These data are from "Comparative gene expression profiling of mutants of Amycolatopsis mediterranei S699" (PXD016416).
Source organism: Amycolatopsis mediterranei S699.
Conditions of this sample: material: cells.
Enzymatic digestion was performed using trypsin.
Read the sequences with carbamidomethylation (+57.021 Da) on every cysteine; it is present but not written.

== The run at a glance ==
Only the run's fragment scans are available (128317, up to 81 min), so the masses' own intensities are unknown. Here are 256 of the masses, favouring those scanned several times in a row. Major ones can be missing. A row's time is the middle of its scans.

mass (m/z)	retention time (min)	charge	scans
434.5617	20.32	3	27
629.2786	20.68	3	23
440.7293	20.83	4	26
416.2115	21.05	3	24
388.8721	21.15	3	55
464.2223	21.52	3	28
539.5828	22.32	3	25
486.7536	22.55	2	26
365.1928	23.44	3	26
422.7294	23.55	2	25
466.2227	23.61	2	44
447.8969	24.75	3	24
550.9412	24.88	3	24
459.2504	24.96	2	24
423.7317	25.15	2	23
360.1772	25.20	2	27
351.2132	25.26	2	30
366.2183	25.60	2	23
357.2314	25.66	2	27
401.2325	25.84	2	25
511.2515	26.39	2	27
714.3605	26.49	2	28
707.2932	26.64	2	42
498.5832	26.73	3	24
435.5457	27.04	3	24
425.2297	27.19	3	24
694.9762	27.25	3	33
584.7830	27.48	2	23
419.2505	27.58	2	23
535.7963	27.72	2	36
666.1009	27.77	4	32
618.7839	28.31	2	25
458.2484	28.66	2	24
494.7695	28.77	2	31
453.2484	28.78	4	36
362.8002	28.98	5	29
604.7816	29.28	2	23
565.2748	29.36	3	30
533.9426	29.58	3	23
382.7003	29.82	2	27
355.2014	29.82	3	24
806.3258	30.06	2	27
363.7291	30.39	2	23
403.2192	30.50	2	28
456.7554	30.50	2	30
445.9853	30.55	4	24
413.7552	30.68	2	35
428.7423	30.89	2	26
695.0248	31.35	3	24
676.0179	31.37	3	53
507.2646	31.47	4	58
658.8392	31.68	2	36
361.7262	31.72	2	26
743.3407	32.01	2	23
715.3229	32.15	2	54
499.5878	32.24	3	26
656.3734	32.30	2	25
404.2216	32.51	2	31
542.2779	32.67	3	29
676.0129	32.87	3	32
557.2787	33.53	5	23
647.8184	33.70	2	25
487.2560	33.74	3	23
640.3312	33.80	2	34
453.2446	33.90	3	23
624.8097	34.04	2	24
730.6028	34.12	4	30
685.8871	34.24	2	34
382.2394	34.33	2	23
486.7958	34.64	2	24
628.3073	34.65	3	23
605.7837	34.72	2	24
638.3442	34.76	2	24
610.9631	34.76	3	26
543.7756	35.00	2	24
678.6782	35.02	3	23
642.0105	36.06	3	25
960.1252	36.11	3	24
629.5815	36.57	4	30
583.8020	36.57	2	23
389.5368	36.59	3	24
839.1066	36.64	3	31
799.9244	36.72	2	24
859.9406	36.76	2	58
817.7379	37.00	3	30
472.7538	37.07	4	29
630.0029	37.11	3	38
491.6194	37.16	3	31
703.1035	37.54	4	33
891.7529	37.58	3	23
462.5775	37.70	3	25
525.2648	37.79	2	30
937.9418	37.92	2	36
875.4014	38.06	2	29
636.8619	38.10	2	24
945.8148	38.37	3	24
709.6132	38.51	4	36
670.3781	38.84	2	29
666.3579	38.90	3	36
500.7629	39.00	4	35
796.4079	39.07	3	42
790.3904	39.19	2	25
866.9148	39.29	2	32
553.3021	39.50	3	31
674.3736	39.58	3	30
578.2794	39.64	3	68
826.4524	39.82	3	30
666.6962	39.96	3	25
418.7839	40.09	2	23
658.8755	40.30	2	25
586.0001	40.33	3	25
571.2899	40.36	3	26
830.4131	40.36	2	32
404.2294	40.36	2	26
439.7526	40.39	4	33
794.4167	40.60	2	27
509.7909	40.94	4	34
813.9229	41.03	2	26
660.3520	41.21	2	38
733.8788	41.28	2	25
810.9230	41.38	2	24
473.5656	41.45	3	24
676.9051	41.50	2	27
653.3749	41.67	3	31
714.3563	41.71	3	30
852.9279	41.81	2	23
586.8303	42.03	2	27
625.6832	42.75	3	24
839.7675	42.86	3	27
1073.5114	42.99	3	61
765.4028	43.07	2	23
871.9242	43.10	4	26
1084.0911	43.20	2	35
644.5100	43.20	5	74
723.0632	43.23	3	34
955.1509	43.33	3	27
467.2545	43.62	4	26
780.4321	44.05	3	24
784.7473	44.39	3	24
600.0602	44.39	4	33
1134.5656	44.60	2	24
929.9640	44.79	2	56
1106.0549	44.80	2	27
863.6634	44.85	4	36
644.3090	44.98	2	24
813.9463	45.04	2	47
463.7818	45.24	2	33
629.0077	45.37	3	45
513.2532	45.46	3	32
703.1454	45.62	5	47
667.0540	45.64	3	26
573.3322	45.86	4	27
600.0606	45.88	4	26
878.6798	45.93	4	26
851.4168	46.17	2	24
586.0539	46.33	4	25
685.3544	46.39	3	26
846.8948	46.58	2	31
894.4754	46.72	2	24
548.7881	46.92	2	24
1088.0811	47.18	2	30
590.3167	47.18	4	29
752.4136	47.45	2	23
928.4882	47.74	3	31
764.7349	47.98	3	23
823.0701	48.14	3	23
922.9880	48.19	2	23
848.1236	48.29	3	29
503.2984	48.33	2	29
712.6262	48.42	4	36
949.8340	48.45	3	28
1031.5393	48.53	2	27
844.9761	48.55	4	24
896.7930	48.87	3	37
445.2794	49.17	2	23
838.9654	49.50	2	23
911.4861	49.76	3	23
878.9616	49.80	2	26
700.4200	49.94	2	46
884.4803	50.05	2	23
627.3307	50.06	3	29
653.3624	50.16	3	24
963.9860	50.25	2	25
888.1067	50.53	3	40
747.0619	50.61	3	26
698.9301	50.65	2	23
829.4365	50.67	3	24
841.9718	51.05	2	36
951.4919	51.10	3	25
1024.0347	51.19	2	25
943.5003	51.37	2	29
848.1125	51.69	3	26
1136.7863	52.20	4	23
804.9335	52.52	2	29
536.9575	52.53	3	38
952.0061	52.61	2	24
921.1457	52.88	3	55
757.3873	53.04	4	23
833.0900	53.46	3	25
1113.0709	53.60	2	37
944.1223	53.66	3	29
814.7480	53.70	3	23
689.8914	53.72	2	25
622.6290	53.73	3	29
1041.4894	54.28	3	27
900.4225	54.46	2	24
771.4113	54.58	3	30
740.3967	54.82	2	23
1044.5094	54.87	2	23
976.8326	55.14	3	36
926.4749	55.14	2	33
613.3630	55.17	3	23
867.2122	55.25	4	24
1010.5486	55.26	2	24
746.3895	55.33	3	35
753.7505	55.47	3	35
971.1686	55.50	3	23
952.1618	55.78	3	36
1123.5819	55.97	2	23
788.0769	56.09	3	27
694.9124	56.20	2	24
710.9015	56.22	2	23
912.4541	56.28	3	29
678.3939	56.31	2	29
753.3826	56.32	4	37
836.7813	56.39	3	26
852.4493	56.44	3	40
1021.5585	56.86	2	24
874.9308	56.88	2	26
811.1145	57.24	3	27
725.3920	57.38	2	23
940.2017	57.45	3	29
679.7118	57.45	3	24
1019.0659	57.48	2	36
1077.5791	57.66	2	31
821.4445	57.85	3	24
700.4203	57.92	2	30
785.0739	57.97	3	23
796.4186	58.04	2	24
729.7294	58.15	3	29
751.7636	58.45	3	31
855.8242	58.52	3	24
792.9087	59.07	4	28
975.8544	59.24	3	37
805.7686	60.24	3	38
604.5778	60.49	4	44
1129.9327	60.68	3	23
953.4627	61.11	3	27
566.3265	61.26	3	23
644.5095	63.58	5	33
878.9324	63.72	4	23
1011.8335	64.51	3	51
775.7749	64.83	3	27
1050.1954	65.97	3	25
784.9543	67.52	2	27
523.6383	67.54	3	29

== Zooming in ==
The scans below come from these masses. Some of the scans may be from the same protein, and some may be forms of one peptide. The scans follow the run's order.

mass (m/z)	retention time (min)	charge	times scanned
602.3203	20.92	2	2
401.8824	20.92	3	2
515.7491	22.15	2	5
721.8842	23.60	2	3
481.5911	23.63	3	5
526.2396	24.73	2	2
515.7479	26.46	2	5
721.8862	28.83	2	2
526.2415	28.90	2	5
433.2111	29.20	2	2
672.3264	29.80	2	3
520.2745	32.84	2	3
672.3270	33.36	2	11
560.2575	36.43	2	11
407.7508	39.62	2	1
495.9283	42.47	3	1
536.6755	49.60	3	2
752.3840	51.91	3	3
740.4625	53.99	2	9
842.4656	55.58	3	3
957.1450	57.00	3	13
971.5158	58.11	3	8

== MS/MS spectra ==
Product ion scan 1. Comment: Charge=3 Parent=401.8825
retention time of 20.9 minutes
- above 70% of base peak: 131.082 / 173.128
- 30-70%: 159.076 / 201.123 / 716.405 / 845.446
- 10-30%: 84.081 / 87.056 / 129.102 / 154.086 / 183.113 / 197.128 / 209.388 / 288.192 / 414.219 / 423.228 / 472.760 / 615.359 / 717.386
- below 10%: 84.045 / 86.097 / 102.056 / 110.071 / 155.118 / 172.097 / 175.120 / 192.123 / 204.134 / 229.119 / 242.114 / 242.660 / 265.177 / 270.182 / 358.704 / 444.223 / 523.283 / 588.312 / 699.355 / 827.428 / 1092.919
Fragment annotation: {"y2 +GK": 204.134, "y6": 615.359, "y7 +T": 716.405, "y7(2+)": 358.704, "y8 +E": 845.446, "y8(2+)": 423.228, "y9(2+) +V": 472.760, "y10(2+) +T": 523.283, "b2 +SA": 159.076, "y1-H2O": 129.102, "y8-H2O": 827.428, "y8-H2O(2+)": 414.219, "b3-H2O": 242.114, "a2": 131.082, "internal TV-CO": 173.128, "internal TV-H2O": 183.113, "internal TV": 201.123, "internal VE": 229.119, "internal ETGR": 444.223, "immonium E-H2O": 84.045, "immonium K-NH3": 84.081, "immonium E": 102.056}
Best match: SATVETGRPTGK (confident)
Protein: Large ribosomal subunit assembly factor BipA (bipA, A0A9R0P5I1)

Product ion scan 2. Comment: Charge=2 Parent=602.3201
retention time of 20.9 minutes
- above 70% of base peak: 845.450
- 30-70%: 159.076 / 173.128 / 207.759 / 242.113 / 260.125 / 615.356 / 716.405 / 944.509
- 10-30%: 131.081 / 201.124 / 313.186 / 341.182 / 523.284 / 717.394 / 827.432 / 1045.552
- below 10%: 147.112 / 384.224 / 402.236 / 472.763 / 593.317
Same neutral mass as scan 1, at another charge and at about the same time. The peaks in common include scan 1's b2, y6, y7, y8, y9(2+) and y10(2+).
Fragment annotation: {"y1 +K": 147.112, "y4 +PTG": 402.236, "y6 +GR": 615.356, "y7 +T": 716.405, "y8 +E": 845.450, "y9 +V": 944.509, "y9(2+)": 472.763, "y10 +T": 1045.552, "y10(2+)": 523.284, "b2 +SA": 159.076, "b3 +T": 260.125, "y4-H2O": 384.224, "y8-H2O": 827.432, "b3-H2O": 242.113, "b4-H2O": 341.182, "a2": 131.081, "precursor-H2O(2+)": 593.317, "internal TV-CO": 173.128, "internal TV": 201.124}
Best match: SATVETGRPTGK (confident)
Protein: Large ribosomal subunit assembly factor BipA (bipA, A0A9R0P5I1)

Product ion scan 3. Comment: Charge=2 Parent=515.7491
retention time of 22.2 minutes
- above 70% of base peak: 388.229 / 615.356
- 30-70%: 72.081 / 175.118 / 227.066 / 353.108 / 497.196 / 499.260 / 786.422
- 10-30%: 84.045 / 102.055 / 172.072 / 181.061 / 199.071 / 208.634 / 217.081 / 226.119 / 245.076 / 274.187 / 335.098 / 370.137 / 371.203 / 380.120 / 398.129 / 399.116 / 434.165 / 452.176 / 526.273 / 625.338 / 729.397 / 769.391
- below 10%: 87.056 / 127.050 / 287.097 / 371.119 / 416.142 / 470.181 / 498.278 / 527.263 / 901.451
Fragment annotation: {"y1 +R": 175.118, "y2 +V": 274.187, "y3 +N": 388.229, "y5 +VQ": 615.356, "y6 +N": 729.397, "y7 +G": 786.422, "y8 +D": 901.451, "b2 +ED": 245.076, "b4 +GN": 416.142, "y3-NH3": 371.203, "y4-H2O": 498.278, "y4-NH3": 499.260, "y7-NH3": 769.391, "b2-H2O": 227.066, "b4-H2O": 398.129, "b4-NH3": 399.116, "b5-H2O": 497.196, "a1": 102.055, "a2": 217.081, "internal GN": 172.072, "internal DGN": 287.097, "immonium V": 72.081, "immonium E-H2O": 84.045, "immonium N": 87.056}
Best match: EDGNVQNVR (confident)
Protein: Large ribosomal subunit assembly factor BipA (bipA, A0A9R0P5I1)

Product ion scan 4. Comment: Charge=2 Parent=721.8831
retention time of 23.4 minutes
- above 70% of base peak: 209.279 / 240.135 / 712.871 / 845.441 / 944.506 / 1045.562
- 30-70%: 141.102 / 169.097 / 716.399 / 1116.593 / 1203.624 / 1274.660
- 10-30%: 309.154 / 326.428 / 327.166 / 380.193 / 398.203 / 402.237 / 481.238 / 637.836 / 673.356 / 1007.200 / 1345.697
Relative to scan 1, the neutral mass is about 239.13 Da heavier. Recurring here: scan 1's y7 and y8. Moved by the same mass: scan 1's b2 to 398.203 (b5 here).
Fragment annotation: {"y4": 402.237, "y7 +TGR": 716.399, "y8 +E": 845.441, "y9 +V": 944.506, "y10 +T": 1045.562, "y11 +A": 1116.593, "y12 +S": 1203.624, "y13 +A": 1274.660, "y13(2+)": 637.836, "y14 +A": 1345.697, "y14(2+)": 673.356, "b2 +PA": 169.097, "b3 +A": 240.135, "b4 +S": 327.166, "b5 +A": 398.203, "b4-H2O": 309.154, "b5-H2O": 380.193, "b6-H2O": 481.238, "a2": 141.102, "precursor-H2O(2+)": 712.871}
Best match: PAASATVETGRPTGK (confident)
Protein: Large ribosomal subunit assembly factor BipA (bipA, A0A9R0P5I1)

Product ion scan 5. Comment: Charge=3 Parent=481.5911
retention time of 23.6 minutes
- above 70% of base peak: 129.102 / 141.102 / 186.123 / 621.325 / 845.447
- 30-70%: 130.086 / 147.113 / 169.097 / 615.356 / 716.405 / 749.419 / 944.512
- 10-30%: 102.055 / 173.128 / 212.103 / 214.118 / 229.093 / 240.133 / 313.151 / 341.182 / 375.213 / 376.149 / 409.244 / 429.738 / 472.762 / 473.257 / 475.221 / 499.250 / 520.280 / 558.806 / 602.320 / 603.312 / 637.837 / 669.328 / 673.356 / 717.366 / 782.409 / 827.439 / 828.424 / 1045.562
The same neutral mass as scan 4, in a different charge state and at about the same time. Recurring here: scan 4's b2, b3, y7, y8, y9, y10, y13(2+) and y14(2+).
Fragment annotation: {"y1 +K": 147.113, "y6": 615.356, "y7 +T": 716.405, "y8 +E": 845.447, "y9 +V": 944.512, "y9(2+)": 472.762, "y10 +T": 1045.562, "y11(2+) +A": 558.806, "y12(2+) +S": 602.320, "y13(2+) +A": 637.837, "y14(2+) +A": 673.356, "b2 +PA": 169.097, "b3 +A": 240.133, "b6 +SAT": 499.250, "y1-H2O": 129.102, "y1-NH3": 130.086, "y2-H2O": 186.123, "y8-H2O": 827.439, "a2": 141.102, "immonium E": 102.055}
Best match: PAASATVETGRPTGK (confident)
Protein: Large ribosomal subunit assembly factor BipA (bipA, A0A9R0P5I1)

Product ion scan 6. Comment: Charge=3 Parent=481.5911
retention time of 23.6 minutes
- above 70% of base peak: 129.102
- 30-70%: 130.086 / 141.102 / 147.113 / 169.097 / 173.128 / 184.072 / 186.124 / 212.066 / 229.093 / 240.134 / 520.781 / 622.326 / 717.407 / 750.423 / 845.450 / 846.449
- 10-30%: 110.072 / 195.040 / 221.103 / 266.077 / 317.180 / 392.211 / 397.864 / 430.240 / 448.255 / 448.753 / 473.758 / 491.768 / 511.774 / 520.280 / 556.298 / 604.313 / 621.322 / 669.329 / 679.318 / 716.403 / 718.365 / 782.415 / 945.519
Same precursor as scan 5 and at about the same time. Recurring here: scan 5's b2, b3, y1, y7 and y8.
Fragment annotation: {"y1 +K": 147.113, "y7": 716.403, "y8 +E": 845.450, "b2 +PA": 169.097, "b3 +A": 240.134, "y1-H2O": 129.102, "y1-NH3": 130.086, "y2-H2O": 186.124, "a2": 141.102}
Best match: PAASATVETGRPTGK (probable)
Protein: Large ribosomal subunit assembly factor BipA (bipA, A0A9R0P5I1)

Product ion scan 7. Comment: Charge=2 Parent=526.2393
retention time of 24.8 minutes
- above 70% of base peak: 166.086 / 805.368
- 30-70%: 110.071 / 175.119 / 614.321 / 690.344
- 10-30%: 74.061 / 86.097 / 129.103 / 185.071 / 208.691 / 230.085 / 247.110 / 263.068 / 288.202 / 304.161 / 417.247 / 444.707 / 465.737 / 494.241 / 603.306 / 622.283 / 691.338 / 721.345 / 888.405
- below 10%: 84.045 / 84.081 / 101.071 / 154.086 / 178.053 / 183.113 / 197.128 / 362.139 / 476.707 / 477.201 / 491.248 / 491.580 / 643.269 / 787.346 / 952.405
Fragment annotation: {"y1 +R": 175.119, "y2 +E": 304.161, "y3 +L": 417.247, "y5 +GE": 603.306, "y6 +S": 690.344, "y7 +D": 805.368, "y8 +M(ox)": 952.405, "y8(2+)": 476.707, "b2 +VM(ox)": 247.110, "b3 +D": 362.139, "y7-H2O": 787.346, "y8-CH4SO": 888.405, "y8-CH4SO(2+)": 444.707, "b2-CH4SO": 183.113, "precursor-CH4SO(2+)": 494.241, "immonium E-H2O": 84.045, "immonium L/I": 86.097}
Best match: VM(ox)DSGELER (confident)
Protein: Large ribosomal subunit assembly factor BipA (bipA, A0A9R0P5I1)

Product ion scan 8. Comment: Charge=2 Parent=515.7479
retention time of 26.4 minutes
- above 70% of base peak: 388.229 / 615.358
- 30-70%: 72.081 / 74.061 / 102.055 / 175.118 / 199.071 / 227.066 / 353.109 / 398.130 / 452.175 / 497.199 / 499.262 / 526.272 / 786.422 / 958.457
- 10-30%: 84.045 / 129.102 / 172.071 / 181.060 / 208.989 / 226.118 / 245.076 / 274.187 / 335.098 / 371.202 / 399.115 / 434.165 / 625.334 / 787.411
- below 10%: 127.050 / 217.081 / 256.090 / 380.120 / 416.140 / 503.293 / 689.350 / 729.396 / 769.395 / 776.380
Same precursor as scan 3, but 4 min later. Shared peaks include scan 3's b2, b4, y1, y2, y3, y5, y6 and y7.
Fragment annotation: {"y1 +R": 175.118, "y2 +V": 274.187, "y3 +N": 388.229, "y5 +VQ": 615.358, "y6 +N": 729.396, "y7 +G": 786.422, "b2 +ED": 245.076, "b4 +GN": 416.140, "y3-NH3": 371.202, "y4-NH3": 499.262, "y7-NH3": 769.395, "b2-H2O": 227.066, "b4-H2O": 398.130, "b4-NH3": 399.115, "b5-H2O": 497.199, "a1": 102.055, "a2": 217.081, "internal GN": 172.071, "immonium V": 72.081, "immonium E-H2O": 84.045}
Best match: EDGNVQNVR (confident)
Protein: Large ribosomal subunit assembly factor BipA (bipA, A0A9R0P5I1)

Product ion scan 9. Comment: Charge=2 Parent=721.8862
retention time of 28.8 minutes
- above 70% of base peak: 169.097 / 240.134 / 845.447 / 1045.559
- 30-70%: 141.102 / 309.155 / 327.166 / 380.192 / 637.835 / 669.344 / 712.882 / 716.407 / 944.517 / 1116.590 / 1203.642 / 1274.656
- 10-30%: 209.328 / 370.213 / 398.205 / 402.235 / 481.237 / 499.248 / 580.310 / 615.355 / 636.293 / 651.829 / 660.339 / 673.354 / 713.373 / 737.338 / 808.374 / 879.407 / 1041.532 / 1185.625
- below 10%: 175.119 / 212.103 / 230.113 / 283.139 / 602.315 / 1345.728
Same precursor as scan 4, but 5 min later. Recurring here: scan 4's y8, y9, y10, y11, y12, y13, y13(2+) and y14(2+).
Fragment annotation: {"y4": 402.235, "y6 +GR": 615.355, "y7 +T": 716.407, "y8 +E": 845.447, "y9 +V": 944.517, "y10 +T": 1045.559, "y11 +A": 1116.590, "y12 +S": 1203.642, "y12(2+)": 602.315, "y13 +A": 1274.656, "y13(2+)": 637.835, "y14 +A": 1345.728, "y14(2+)": 673.354, "b2 +PA": 169.097, "b3 +A": 240.134, "b4 +S": 327.166, "b5 +A": 398.205, "b6 +T": 499.248, "b11": 1041.532, "y12-H2O": 1185.625, "b4-H2O": 309.155, "b5-H2O": 380.192, "b6-H2O": 481.237, "b7-H2O": 580.310, "a2": 141.102, "precursor-H2O(2+)": 712.882, "precursor-NH3(2+)": 713.373, "internal AAS-H2O": 212.103, "internal AAS": 230.113}
Best match: PAASATVETGRPTGK (confident)
Protein: Large ribosomal subunit assembly factor BipA (bipA, A0A9R0P5I1)

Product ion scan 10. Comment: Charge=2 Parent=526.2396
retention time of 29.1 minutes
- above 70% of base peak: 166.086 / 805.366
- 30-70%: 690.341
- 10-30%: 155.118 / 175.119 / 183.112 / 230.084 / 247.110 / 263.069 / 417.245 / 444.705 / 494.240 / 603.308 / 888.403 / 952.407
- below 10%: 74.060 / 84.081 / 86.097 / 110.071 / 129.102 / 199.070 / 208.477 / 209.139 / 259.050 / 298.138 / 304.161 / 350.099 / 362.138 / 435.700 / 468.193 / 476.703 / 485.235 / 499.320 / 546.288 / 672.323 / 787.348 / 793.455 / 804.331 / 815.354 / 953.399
Same precursor as scan 7, but 4 min later. The peaks in common include that scan's y1, y2, y3, y5, y6, y7, y8 and y8(2+).
Fragment annotation: {"y1 +R": 175.119, "y2 +E": 304.161, "y3 +L": 417.245, "y4 +E": 546.288, "y5 +G": 603.308, "y6 +S": 690.341, "y7 +D": 805.366, "y8 +M(ox)": 952.407, "y8(2+)": 476.703, "b2 +VM(ox)": 247.110, "b3 +D": 362.138, "y6-H2O": 672.323, "y8-CH4SO": 888.403, "y8-CH4SO(2+)": 444.705, "y8-NH3(2+)": 468.193, "b2-CH4SO": 183.112, "b3-CH4SO": 298.138, "precursor-CH4SO(2+)": 494.240, "internal M(ox)D": 263.069, "internal M(ox)DS": 350.099, "immonium L/I": 86.097}
Best match: VM(ox)DSGELER (confident)
Protein: Large ribosomal subunit assembly factor BipA (bipA, A0A9R0P5I1)

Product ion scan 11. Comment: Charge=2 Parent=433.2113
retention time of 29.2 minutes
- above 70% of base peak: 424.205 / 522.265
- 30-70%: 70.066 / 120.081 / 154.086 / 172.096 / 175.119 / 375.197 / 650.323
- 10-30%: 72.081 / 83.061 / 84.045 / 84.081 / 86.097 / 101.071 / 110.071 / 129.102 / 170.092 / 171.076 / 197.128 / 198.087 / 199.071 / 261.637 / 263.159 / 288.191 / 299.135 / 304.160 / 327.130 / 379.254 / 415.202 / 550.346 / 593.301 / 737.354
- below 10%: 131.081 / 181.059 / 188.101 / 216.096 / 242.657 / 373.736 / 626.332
Fragment annotation: {"y1 +R": 175.119, "y2 +E": 304.160, "y3 +A": 375.197, "y4 +F": 522.265, "y4(2+)": 261.637, "y5 +A": 593.301, "y6 +G": 650.323, "y7 +S": 737.354, "b2 +QS": 216.096, "b2-H2O": 198.087, "b2-NH3": 199.071, "b4-NH3": 327.130, "a1": 101.071, "a2": 188.101, "precursor-H2O(2+)": 424.205, "immonium E-H2O": 84.045, "immonium F": 120.081}
Best match: QSGAFAER (confident)
Protein: Large ribosomal subunit assembly factor BipA (bipA, A0A9R0P5I1)

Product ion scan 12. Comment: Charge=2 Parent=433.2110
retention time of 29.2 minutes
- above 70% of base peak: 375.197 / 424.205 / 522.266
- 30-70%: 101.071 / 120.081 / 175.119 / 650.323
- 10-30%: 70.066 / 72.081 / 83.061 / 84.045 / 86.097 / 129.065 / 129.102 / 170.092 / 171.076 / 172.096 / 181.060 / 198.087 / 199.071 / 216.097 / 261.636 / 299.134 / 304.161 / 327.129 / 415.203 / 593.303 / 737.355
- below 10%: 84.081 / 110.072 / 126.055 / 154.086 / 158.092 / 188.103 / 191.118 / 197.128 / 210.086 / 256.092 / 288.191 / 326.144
The same precursor as scan 11 and at about the same time. The peaks in common include that scan's y1, y2, y3, y4, y4(2+), y5, y6 and y7.
Fragment annotation: {"y1 +R": 175.119, "y2 +E": 304.161, "y3 +A": 375.197, "y4 +F": 522.266, "y4(2+)": 261.636, "y5 +A": 593.303, "y6 +G": 650.323, "y7 +S": 737.355, "b2 +QS": 216.097, "y1-NH3": 158.092, "b2-H2O": 198.087, "b2-NH3": 199.071, "b3-NH3": 256.092, "b4-H2O": 326.144, "b4-NH3": 327.129, "a1": 101.071, "a2": 188.103, "precursor-H2O(2+)": 424.205, "internal GA": 129.065, "immonium E-H2O": 84.045, "immonium F": 120.081}
Best match: QSGAFAER (confident)
Protein: Large ribosomal subunit assembly factor BipA (bipA, A0A9R0P5I1)

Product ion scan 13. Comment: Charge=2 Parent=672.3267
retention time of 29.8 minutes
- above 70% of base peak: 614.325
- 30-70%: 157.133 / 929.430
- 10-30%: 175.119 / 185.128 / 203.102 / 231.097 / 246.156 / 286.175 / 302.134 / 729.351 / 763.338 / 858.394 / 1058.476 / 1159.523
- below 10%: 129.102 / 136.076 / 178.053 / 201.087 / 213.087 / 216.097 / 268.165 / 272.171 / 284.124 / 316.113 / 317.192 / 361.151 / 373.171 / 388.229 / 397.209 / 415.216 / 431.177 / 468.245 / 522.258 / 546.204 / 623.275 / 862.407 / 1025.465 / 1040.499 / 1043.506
Fragment annotation: {"y1 +R": 175.119, "y2 +A": 246.156, "y3 +A": 317.192, "y4 +A": 388.229, "y6 +PE": 614.325, "y7 +D": 729.351, "y8 +E": 858.394, "y9 +A": 929.430, "y10 +E": 1058.476, "y11 +T": 1159.523, "b2 +AI": 185.128, "b3 +T": 286.175, "b4 +E": 415.216, "b3-H2O": 268.165, "b4-H2O": 397.209, "b5-H2O": 468.245, "a2": 157.133, "internal EA": 201.087, "internal TE-CO": 203.102, "internal DP": 213.087, "internal TE": 231.097, "internal TEA-H2O": 284.124, "internal TEA": 302.134, "internal AED": 316.113, "internal TEAE": 431.177}
Best match: AITEAEDPEAAAR (confident)
Protein: Thiamine-phosphate synthase (thiE, A0A9R0UDN1)

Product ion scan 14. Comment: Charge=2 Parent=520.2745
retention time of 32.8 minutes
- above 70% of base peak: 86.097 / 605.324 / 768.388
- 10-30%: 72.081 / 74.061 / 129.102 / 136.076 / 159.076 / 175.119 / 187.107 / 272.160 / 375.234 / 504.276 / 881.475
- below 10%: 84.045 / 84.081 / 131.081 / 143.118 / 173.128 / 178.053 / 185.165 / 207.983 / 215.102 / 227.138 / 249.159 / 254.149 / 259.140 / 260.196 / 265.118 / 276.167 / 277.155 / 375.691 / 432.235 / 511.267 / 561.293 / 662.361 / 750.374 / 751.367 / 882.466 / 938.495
Fragment annotation: {"y1 +R": 175.119, "y2 +T": 276.167, "y3 +V": 375.234, "y4 +E": 504.276, "y5 +T": 605.324, "y6 +Y": 768.388, "y7 +L": 881.475, "y8 +G": 938.495, "b2 +TG": 159.076, "b3 +L": 272.160, "y2-NH3": 259.140, "y6-H2O": 750.374, "y6-NH3": 751.367, "y6-H2O(2+)": 375.691, "y7-H2O(2+)": 432.235, "b3-H2O": 254.149, "a1": 74.061, "a2": 131.081, "precursor-H2O(2+)": 511.267, "internal LY-CO": 249.159, "internal YT": 265.118, "internal LY": 277.155, "immonium V": 72.081, "immonium E-H2O": 84.045, "immonium L/I": 86.097, "immonium Y": 136.076}
Best match: TGLYTEVTR (confident)
Protein: SnoaL-like domain-containing protein (RAM_15740, A0A9R0U8G1)

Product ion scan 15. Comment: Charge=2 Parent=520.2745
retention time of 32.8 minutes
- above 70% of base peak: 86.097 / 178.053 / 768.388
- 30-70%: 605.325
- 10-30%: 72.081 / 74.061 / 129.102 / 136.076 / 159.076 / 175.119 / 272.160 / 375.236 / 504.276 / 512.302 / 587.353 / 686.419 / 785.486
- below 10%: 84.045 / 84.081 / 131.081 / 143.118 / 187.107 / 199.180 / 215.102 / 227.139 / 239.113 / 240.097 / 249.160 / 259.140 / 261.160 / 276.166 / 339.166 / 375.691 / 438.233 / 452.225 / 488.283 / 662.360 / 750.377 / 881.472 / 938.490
The same precursor as scan 14 and at about the same time. Shared peaks include that scan's y1, y2, y3, y4, y5, y6, y7 and y8.
Fragment annotation: {"y1 +R": 175.119, "y2 +T": 276.166, "y3 +V": 375.236, "y4 +E": 504.276, "y5 +T": 605.325, "y6 +Y": 768.388, "y7 +L": 881.472, "y8 +G": 938.490, "b2 +TG": 159.076, "b3 +L": 272.160, "y2-NH3": 259.140, "y6-H2O": 750.377, "y6-H2O(2+)": 375.691, "a1": 74.061, "a2": 131.081, "immonium V": 72.081, "immonium E-H2O": 84.045, "immonium L/I": 86.097, "immonium Y": 136.076}
Best match: TGLYTEVTR (confident)
Protein: SnoaL-like domain-containing protein (RAM_15740, A0A9R0U8G1)

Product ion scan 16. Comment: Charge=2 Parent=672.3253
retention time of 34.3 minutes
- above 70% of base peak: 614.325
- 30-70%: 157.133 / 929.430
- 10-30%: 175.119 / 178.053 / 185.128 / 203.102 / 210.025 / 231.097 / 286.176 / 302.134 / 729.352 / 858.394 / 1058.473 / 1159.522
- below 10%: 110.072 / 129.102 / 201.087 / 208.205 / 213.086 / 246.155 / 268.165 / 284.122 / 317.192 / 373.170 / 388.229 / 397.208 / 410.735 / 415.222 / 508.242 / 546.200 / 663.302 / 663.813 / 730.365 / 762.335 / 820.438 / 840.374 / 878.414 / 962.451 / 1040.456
The same precursor as scan 13, but 5 min later. Recurring here: that scan's y3, y4, y6, y7, y8, y9, y10 and y11.
Fragment annotation: {"y1 +R": 175.119, "y2 +A": 246.155, "y3 +A": 317.192, "y4 +A": 388.229, "y6 +PE": 614.325, "y7 +D": 729.352, "y8 +E": 858.394, "y9 +A": 929.430, "y10 +E": 1058.473, "y11 +T": 1159.522, "b2 +AI": 185.128, "b3 +T": 286.176, "b4 +E": 415.222, "y10-H2O": 1040.456, "b3-H2O": 268.165, "b4-H2O": 397.208, "a2": 157.133, "precursor-NH3(2+)": 663.813, "internal EA": 201.087, "internal TE-CO": 203.102, "internal DP": 213.086, "internal TE": 231.097, "internal TEA-H2O": 284.122, "internal TEA": 302.134}
Best match: AITEAEDPEAAAR (confident)
Protein: Thiamine-phosphate synthase (thiE, A0A9R0UDN1)

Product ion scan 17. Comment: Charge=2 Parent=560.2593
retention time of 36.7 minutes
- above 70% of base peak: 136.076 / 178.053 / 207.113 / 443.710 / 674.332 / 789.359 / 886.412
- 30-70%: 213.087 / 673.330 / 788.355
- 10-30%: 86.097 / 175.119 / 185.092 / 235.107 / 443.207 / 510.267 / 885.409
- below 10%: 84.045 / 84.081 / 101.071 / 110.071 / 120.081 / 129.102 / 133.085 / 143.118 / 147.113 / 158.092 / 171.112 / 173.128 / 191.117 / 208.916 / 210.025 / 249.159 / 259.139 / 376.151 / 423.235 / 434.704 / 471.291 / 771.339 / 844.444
Fragment annotation: {"y1 +R": 175.119, "y3 +FT": 423.235, "y4 +S": 510.267, "y5 +Y": 673.330, "y6 +D": 788.355, "y7 +P": 885.409, "y7(2+)": 443.207, "b2 +AY": 235.107, "y1-NH3": 158.092, "y2-NH3": 259.139, "a2": 207.113, "internal PD-CO": 185.092, "internal PD": 213.087, "internal YPD": 376.151, "immonium F": 120.081, "immonium Y": 136.076}
Best match: AYPDYSFTR (confident)
Protein: SnoaL-like domain-containing protein (RAM_15740, A0A9R0U8G1)

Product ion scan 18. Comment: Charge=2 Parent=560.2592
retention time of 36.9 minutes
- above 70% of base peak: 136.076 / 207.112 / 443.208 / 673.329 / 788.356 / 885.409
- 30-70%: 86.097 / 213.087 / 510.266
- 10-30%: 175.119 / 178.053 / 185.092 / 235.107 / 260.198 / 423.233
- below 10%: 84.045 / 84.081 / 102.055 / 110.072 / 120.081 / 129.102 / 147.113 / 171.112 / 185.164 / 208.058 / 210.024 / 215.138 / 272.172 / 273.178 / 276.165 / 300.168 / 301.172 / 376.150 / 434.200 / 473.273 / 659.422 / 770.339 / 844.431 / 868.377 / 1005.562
The same precursor as scan 17 and at about the same time. Shared peaks include that scan's b2, y1, y3, y4, y5, y6, y7 and y7(2+).
Fragment annotation: {"y1 +R": 175.119, "y2 +T": 276.165, "y3 +F": 423.233, "y4 +S": 510.266, "y5 +Y": 673.329, "y6 +D": 788.356, "y7 +P": 885.409, "y7(2+)": 443.208, "b2 +AY": 235.107, "y6-H2O": 770.339, "y7-NH3": 868.377, "y7-H2O(2+)": 434.200, "a2": 207.112, "internal PD-CO": 185.092, "internal PD": 213.087, "internal YPD": 376.150, "immonium F": 120.081, "immonium Y": 136.076}
Best match: AYPDYSFTR (confident)
Protein: SnoaL-like domain-containing protein (RAM_15740, A0A9R0U8G1)

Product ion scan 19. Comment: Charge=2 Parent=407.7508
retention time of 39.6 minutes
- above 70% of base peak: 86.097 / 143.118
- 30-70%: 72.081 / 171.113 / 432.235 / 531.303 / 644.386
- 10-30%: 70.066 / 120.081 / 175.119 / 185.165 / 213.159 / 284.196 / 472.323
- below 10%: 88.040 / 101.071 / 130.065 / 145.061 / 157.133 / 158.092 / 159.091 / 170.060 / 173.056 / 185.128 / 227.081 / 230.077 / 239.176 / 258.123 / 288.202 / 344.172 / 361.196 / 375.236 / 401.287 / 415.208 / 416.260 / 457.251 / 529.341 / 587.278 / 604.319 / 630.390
Fragment annotation: {"y1 +R": 175.119, "y2 +W": 361.196, "y3 +A": 432.235, "y4 +V": 531.303, "y5 +L": 644.386, "b2 +AV": 171.113, "b3 +L": 284.196, "y1-NH3": 158.092, "y2-NH3": 344.172, "y3-NH3": 415.208, "a2": 143.118, "internal VL-CO": 185.165, "internal VL": 213.159, "internal AW": 258.123, "immonium V": 72.081, "immonium L/I": 86.097, "immonium W": 159.091}
Best match: AVLVAWR (confident)
Protein: SnoaL-like domain-containing protein (RAM_15740, A0A9R0U8G1)

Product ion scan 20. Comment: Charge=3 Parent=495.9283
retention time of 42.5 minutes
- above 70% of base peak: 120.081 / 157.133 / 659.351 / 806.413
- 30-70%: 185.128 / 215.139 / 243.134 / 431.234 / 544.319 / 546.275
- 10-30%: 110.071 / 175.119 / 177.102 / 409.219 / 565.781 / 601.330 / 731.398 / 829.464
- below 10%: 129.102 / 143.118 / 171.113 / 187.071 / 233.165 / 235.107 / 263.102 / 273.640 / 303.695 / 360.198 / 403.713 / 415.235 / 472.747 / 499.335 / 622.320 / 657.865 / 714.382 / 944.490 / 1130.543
Fragment annotation: {"y1 +R": 175.119, "y3 +AY": 409.219, "y4 +H": 546.275, "y4(2+)": 273.640, "y5 +I": 659.351, "y7 +GL": 829.464, "y7(2+)": 415.235, "y8 +D": 944.490, "y8(2+)": 472.747, "y10 +GE": 1130.543, "y10(2+)": 565.781, "y11(2+) +L": 622.320, "b2 +LE": 243.134, "a2": 215.139, "internal LG-CO": 143.118, "internal LG": 171.113, "internal GE": 187.071, "internal AY": 235.107, "immonium H": 110.071}
Best match: LELGEDGLIHAYR (confident)
Protein: SnoaL-like domain-containing protein (RAM_15740, A0A9R0U8G1)

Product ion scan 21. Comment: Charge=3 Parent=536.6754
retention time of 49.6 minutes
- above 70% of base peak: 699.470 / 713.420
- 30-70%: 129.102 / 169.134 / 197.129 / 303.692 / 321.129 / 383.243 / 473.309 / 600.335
Fragment annotation: {"y4": 473.309, "y6 +IL": 699.470, "b6": 600.335, "b7 +L": 713.420, "y1-H2O": 129.102, "internal PV-CO": 169.134, "internal PV": 197.129}
Best match: KTLEAGLPVILLVNK (probable)
Protein: Large ribosomal subunit assembly factor BipA (bipA, A0A9R0P5I1)

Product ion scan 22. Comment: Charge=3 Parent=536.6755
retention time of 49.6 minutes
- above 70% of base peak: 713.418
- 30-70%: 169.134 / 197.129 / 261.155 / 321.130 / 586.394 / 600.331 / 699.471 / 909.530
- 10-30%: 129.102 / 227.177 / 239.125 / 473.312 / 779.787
The same precursor as scan 21 and at about the same time. The peaks in common include scan 21's b6, b7, y4 and y6.
Fragment annotation: {"y2 +NK": 261.155, "y4 +LV": 473.312, "y5 +L": 586.394, "y6 +I": 699.471, "b6": 600.331, "b7 +L": 713.418, "b9 +PV": 909.530, "y1-H2O": 129.102, "internal PV-CO": 169.134, "internal PV": 197.129, "internal IL": 227.177}
Best match: KTLEAGLPVILLVNK (probable)
Protein: Large ribosomal subunit assembly factor BipA (bipA, A0A9R0P5I1)

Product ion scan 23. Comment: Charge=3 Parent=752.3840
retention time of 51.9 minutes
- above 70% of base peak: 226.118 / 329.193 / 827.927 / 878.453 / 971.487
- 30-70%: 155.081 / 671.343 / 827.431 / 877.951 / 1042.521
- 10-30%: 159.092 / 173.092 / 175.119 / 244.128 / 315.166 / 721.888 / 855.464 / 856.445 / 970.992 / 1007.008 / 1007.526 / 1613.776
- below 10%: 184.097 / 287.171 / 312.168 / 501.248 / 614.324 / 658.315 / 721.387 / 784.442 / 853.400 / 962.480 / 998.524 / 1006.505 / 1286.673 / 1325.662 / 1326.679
Fragment annotation: {"y1 +R": 175.119, "y3 +GP": 329.193, "y6 +GID": 614.324, "y7 +G": 671.343, "y9 +AI": 855.464, "y13(2+)": 721.387, "y15(2+) +PD": 827.431, "y16(2+) +T": 877.951, "y17(2+) +W": 970.992, "y18(2+) +A": 1006.505, "b2 +AT": 173.092, "b3 +A": 244.128, "b4 +A": 315.166, "b5 +W": 501.248, "y3-NH3": 312.168, "y17-NH3(2+)": 962.480, "b2-H2O": 155.081, "b3-H2O": 226.118, "a4": 287.171, "immonium W": 159.092, "y15(2+) 13C": 827.927, "y16(2+) 13C": 878.453}
Best match: ATAAWTPDRPWFAIGGIDGPR (confident)
Protein: Thiamine-phosphate synthase (thiE, A0A9R0UDN1)

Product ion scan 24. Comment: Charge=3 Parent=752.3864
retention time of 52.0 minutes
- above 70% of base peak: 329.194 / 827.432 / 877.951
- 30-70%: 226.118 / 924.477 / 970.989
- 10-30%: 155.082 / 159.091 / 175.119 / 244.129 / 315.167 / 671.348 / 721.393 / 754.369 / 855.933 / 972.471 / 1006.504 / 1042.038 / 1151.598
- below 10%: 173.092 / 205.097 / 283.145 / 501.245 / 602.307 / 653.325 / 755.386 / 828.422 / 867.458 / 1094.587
Same precursor as scan 23 and at about the same time. Shared peaks include that scan's y1, y3, y7, y13(2+), y15(2+), y16(2+), y17(2+) and y18(2+).
Fragment annotation: {"y1 +R": 175.119, "y3 +GP": 329.194, "y7": 671.348, "y13(2+)": 721.393, "y15(2+) +PD": 827.432, "y16(2+) +T": 877.951, "y17(2+) +W": 970.989, "y18(2+) +A": 1006.504, "y19(2+) +A": 1042.038, "b2 +AT": 173.092, "b3 +A": 244.129, "b4 +A": 315.167, "b5 +W": 501.245, "b2-H2O": 155.082, "b3-H2O": 226.118, "immonium W": 159.091}
Best match: ATAAWTPDRPWFAIGGIDGPR (probable)
Protein: Thiamine-phosphate synthase (thiE, A0A9R0UDN1)

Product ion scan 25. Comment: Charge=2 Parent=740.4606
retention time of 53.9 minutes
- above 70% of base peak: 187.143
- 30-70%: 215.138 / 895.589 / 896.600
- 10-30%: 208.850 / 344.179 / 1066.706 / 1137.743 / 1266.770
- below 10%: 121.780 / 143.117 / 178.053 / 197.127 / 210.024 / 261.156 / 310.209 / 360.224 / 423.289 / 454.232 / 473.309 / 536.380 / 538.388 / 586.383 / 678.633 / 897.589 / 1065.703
Compared with scan 22, the neutral mass is about 128.10 Da lighter. Recurring here: that scan's y2, y4 and y5.
Fragment annotation: {"y2 +NK": 261.156, "y3 +V": 360.224, "y4 +L": 473.309, "y5 +L": 586.383, "y8 +PVI": 895.589, "y10 +GL": 1065.703, "b2 +TL": 215.138, "b3 +E": 344.179, "b2-H2O": 197.127, "b5-H2O": 454.232, "a2": 187.143, "internal PVILL": 536.380}
Best match: TLEAGLPVILLVNK (confident)
Protein: Large ribosomal subunit assembly factor BipA (bipA, A0A9R0P5I1)

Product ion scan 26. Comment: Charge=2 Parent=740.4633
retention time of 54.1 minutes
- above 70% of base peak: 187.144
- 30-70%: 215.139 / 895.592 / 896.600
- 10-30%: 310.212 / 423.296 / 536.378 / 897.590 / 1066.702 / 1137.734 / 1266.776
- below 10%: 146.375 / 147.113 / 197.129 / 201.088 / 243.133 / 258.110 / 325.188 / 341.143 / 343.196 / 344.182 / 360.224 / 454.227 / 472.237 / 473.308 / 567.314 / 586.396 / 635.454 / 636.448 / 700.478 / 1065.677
Same precursor as scan 25 and at about the same time. The peaks in common include scan 25's b2, b3, y3, y4, y5 and y8.
Fragment annotation: {"y1 +K": 147.113, "y3 +VN": 360.224, "y4 +L": 473.308, "y5 +L": 586.396, "y8 +PVI": 895.592, "b2 +TL": 215.139, "b3 +E": 344.182, "b5 +AG": 472.237, "y3-NH3": 343.196, "b2-H2O": 197.129, "b5-H2O": 454.227, "b6-H2O": 567.314, "a2": 187.144, "internal EA": 201.088, "internal LE": 243.133, "internal EAG": 258.110, "internal LPV": 310.212, "internal LPVI": 423.296, "internal PVILL": 536.378, "internal PVILLV": 635.454}
Best match: TLEAGLPVILLVNK (confident)
Protein: Large ribosomal subunit assembly factor BipA (bipA, A0A9R0P5I1)

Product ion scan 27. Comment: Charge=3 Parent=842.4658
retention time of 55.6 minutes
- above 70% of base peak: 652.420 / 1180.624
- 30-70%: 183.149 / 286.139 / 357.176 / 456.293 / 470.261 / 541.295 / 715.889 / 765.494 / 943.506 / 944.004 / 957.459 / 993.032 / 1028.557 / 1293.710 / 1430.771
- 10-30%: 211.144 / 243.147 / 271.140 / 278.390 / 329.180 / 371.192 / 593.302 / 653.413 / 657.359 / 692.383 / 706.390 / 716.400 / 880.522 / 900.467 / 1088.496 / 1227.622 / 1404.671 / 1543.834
Fragment annotation: {"y4": 456.293, "y6 +PV": 652.420, "y7 +I": 765.494, "y8 +D": 880.522, "y11 +GQD": 1180.624, "y12 +L": 1293.710, "y13 +H": 1430.771, "y13(2+)": 715.889, "y14 +L": 1543.834, "y18(2+)": 943.506, "y19(2+) +V": 993.032, "y20(2+) +A": 1028.557, "b3 +ADV": 286.139, "b4 +A": 357.176, "b5 +L": 470.261, "b6 +A": 541.295, "a4": 329.180, "internal IP-CO": 183.149, "internal IP": 211.144, "y18(2+) 13C": 944.004}
Best match: ADVALAVGADVLHLGQDDIPVPLAR (confident)
Protein: Thiamine-phosphate synthase (thiE, A0A9R0UDN1)

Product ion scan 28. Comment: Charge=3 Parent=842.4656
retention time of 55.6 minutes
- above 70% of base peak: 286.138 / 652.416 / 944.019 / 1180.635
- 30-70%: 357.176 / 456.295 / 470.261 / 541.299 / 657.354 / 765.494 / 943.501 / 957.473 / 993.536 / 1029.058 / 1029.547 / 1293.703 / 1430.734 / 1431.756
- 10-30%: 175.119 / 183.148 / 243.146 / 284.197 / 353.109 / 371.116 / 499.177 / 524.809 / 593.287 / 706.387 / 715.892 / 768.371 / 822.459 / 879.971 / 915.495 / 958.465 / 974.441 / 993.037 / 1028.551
Same precursor as scan 27 and at about the same time. The peaks in common include scan 27's y6, y7, y11, y12, y13(2+), y18(2+), y19(2+) and y20(2+).
Fragment annotation: {"y1 +R": 175.119, "y4 +PLA": 456.295, "y6 +PV": 652.416, "y7 +I": 765.494, "y11": 1180.635, "y12 +L": 1293.703, "y13(2+) +H": 715.892, "y18(2+)": 943.501, "y19(2+) +V": 993.037, "y20(2+) +A": 1028.551, "b3 +ADV": 286.138, "b4 +A": 357.176, "b5 +L": 470.261, "b6 +A": 541.299, "internal VAL": 284.197, "y19(2+) 13C": 993.536}
Best match: ADVALAVGADVLHLGQDDIPVPLAR (confident)
Protein: Thiamine-phosphate synthase (thiE, A0A9R0UDN1)

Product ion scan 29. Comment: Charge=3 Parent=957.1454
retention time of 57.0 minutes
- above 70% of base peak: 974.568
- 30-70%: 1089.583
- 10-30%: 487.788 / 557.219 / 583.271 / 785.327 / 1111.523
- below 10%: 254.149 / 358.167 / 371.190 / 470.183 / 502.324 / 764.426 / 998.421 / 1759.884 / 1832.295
Fragment annotation: {"y6": 764.426, "y8 +PL": 974.568, "y8(2+)": 487.788, "y9 +D": 1089.583, "b11": 1111.523, "b3-H2O": 254.149, "internal LEQ": 371.190, "internal PADGE": 470.183, "internal PESEN": 557.219, "internal PADGEI": 583.271}
Best match: ASLEQPADGEIPESENLDPLFDTLLR (possible)
Protein: Large ribosomal subunit assembly factor BipA (bipA, A0A9R0P5I1), if the peptide is right

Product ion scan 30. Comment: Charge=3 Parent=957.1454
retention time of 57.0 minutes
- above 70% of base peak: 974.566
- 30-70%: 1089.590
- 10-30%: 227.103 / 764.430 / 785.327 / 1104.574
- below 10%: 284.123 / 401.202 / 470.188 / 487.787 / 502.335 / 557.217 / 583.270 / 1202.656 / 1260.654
Fragment annotation: {"y4": 502.335, "y6 +FD": 764.430, "y8 +PL": 974.566, "y8(2+)": 487.787, "y9 +D": 1089.590, "b4": 401.202, "internal PE": 227.103, "internal PAD": 284.123, "internal PADGE": 470.188, "internal PESEN": 557.217, "internal PADGEI": 583.270}
Best match: ASLEQPADGEIPESENLDPLFDTLLR (possible)
Protein: Large ribosomal subunit assembly factor BipA (bipA, A0A9R0P5I1), if the peptide is right

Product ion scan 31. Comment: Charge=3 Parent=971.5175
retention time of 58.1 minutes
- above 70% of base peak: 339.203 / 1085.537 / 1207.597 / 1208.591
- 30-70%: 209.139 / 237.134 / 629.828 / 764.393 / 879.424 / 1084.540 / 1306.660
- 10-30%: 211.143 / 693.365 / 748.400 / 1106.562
Fragment annotation: {"y6": 693.365, "y7 +A": 764.393, "y8 +D": 879.424, "y10 +NL": 1106.562, "y11 +T": 1207.597, "y12 +V": 1306.660, "b2 +HV": 237.134, "b11": 1084.540, "a2": 209.139, "internal PL": 211.143, "internal PLQ": 339.203, "b11 13C": 1085.537, "y11 13C": 1208.591}
Best match: HVPPPAADLDAPLQALVTNLDASNFLGR (probable)
Protein: Large ribosomal subunit assembly factor BipA (bipA, A0A9R0P5I1)

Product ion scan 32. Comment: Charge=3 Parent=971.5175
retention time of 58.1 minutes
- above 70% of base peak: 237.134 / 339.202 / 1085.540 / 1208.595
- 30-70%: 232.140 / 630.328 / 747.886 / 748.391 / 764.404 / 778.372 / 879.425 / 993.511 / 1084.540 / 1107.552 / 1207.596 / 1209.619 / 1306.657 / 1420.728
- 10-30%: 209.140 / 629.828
The same precursor as scan 31 and at about the same time. The peaks in common include scan 31's b2, b11, y7, y8 and y11.
Fragment annotation: {"y2 +GR": 232.140, "y7": 764.404, "y8 +D": 879.425, "y11 +TNL": 1207.596, "b2 +HV": 237.134, "b11": 1084.540, "a2": 209.140, "internal PLQ": 339.202}
Best match: HVPPPAADLDAPLQALVTNLDASNFLGR (probable)
Protein: Large ribosomal subunit assembly factor BipA (bipA, A0A9R0P5I1)

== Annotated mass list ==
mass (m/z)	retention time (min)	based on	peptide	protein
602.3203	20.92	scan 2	SATVETGRPTGK	bipA
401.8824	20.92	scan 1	SATVETGRPTGK	bipA
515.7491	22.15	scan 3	EDGNVQNVR	bipA
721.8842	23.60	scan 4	PAASATVETGRPTGK	bipA
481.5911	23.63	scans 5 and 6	PAASATVETGRPTGK	bipA
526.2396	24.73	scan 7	VM(ox)DSGELER	bipA
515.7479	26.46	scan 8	EDGNVQNVR	bipA
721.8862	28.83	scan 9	PAASATVETGRPTGK	bipA
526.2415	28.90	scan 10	VM(ox)DSGELER	bipA
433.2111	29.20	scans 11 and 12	QSGAFAER	bipA
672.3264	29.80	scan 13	AITEAEDPEAAAR	thiE
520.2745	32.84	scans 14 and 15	TGLYTEVTR	SnoaL-like domain-containing protein (A0A9R0U8G1)
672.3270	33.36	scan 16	AITEAEDPEAAAR	thiE
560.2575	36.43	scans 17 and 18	AYPDYSFTR	SnoaL-like domain-containing protein (A0A9R0U8G1)
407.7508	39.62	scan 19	AVLVAWR	SnoaL-like domain-containing protein (A0A9R0U8G1)
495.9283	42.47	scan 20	LELGEDGLIHAYR	SnoaL-like domain-containing protein (A0A9R0U8G1)
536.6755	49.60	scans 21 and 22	KTLEAGLPVILLVNK	bipA
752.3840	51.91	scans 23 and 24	ATAAWTPDRPWFAIGGIDGPR	thiE
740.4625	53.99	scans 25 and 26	TLEAGLPVILLVNK	bipA
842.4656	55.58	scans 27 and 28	ADVALAVGADVLHLGQDDIPVPLAR	thiE
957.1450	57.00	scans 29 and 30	ASLEQPADGEIPESENLDPLFDTLLR (uncertain)	bipA, if the peptide is right
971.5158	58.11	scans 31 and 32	HVPPPAADLDAPLQALVTNLDASNFLGR	bipA

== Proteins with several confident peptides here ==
- Scans 1, 2, 3, 4, 5, 6, 7, 8, 9, 10, 11, 12, 21, 22, 25, 26, 31 and 32: 8 peptides of Large ribosomal subunit assembly factor BipA (bipA, A0A9R0P5I1). These scans cover residues 2-16, 44-51, 58-66, 135-149, 224-251 and 273-281 of its 641 residues. Scans 29 and 30 may belong here too.
- Scans 13, 16, 23, 24, 27 and 28: 3 peptides of Thiamine-phosphate synthase (thiE, A0A9R0UDN1). These scans cover residues 84-108, 163-183 and 200-212 of its 219 residues.
- Scans 14, 15, 17, 18, 19 and 20: 4 peptides of SnoaL-like domain-containing protein (RAM_15740, A0A9R0U8G1). These scans cover residues 63-80, 82-88 and 108-120 of its 139 residues.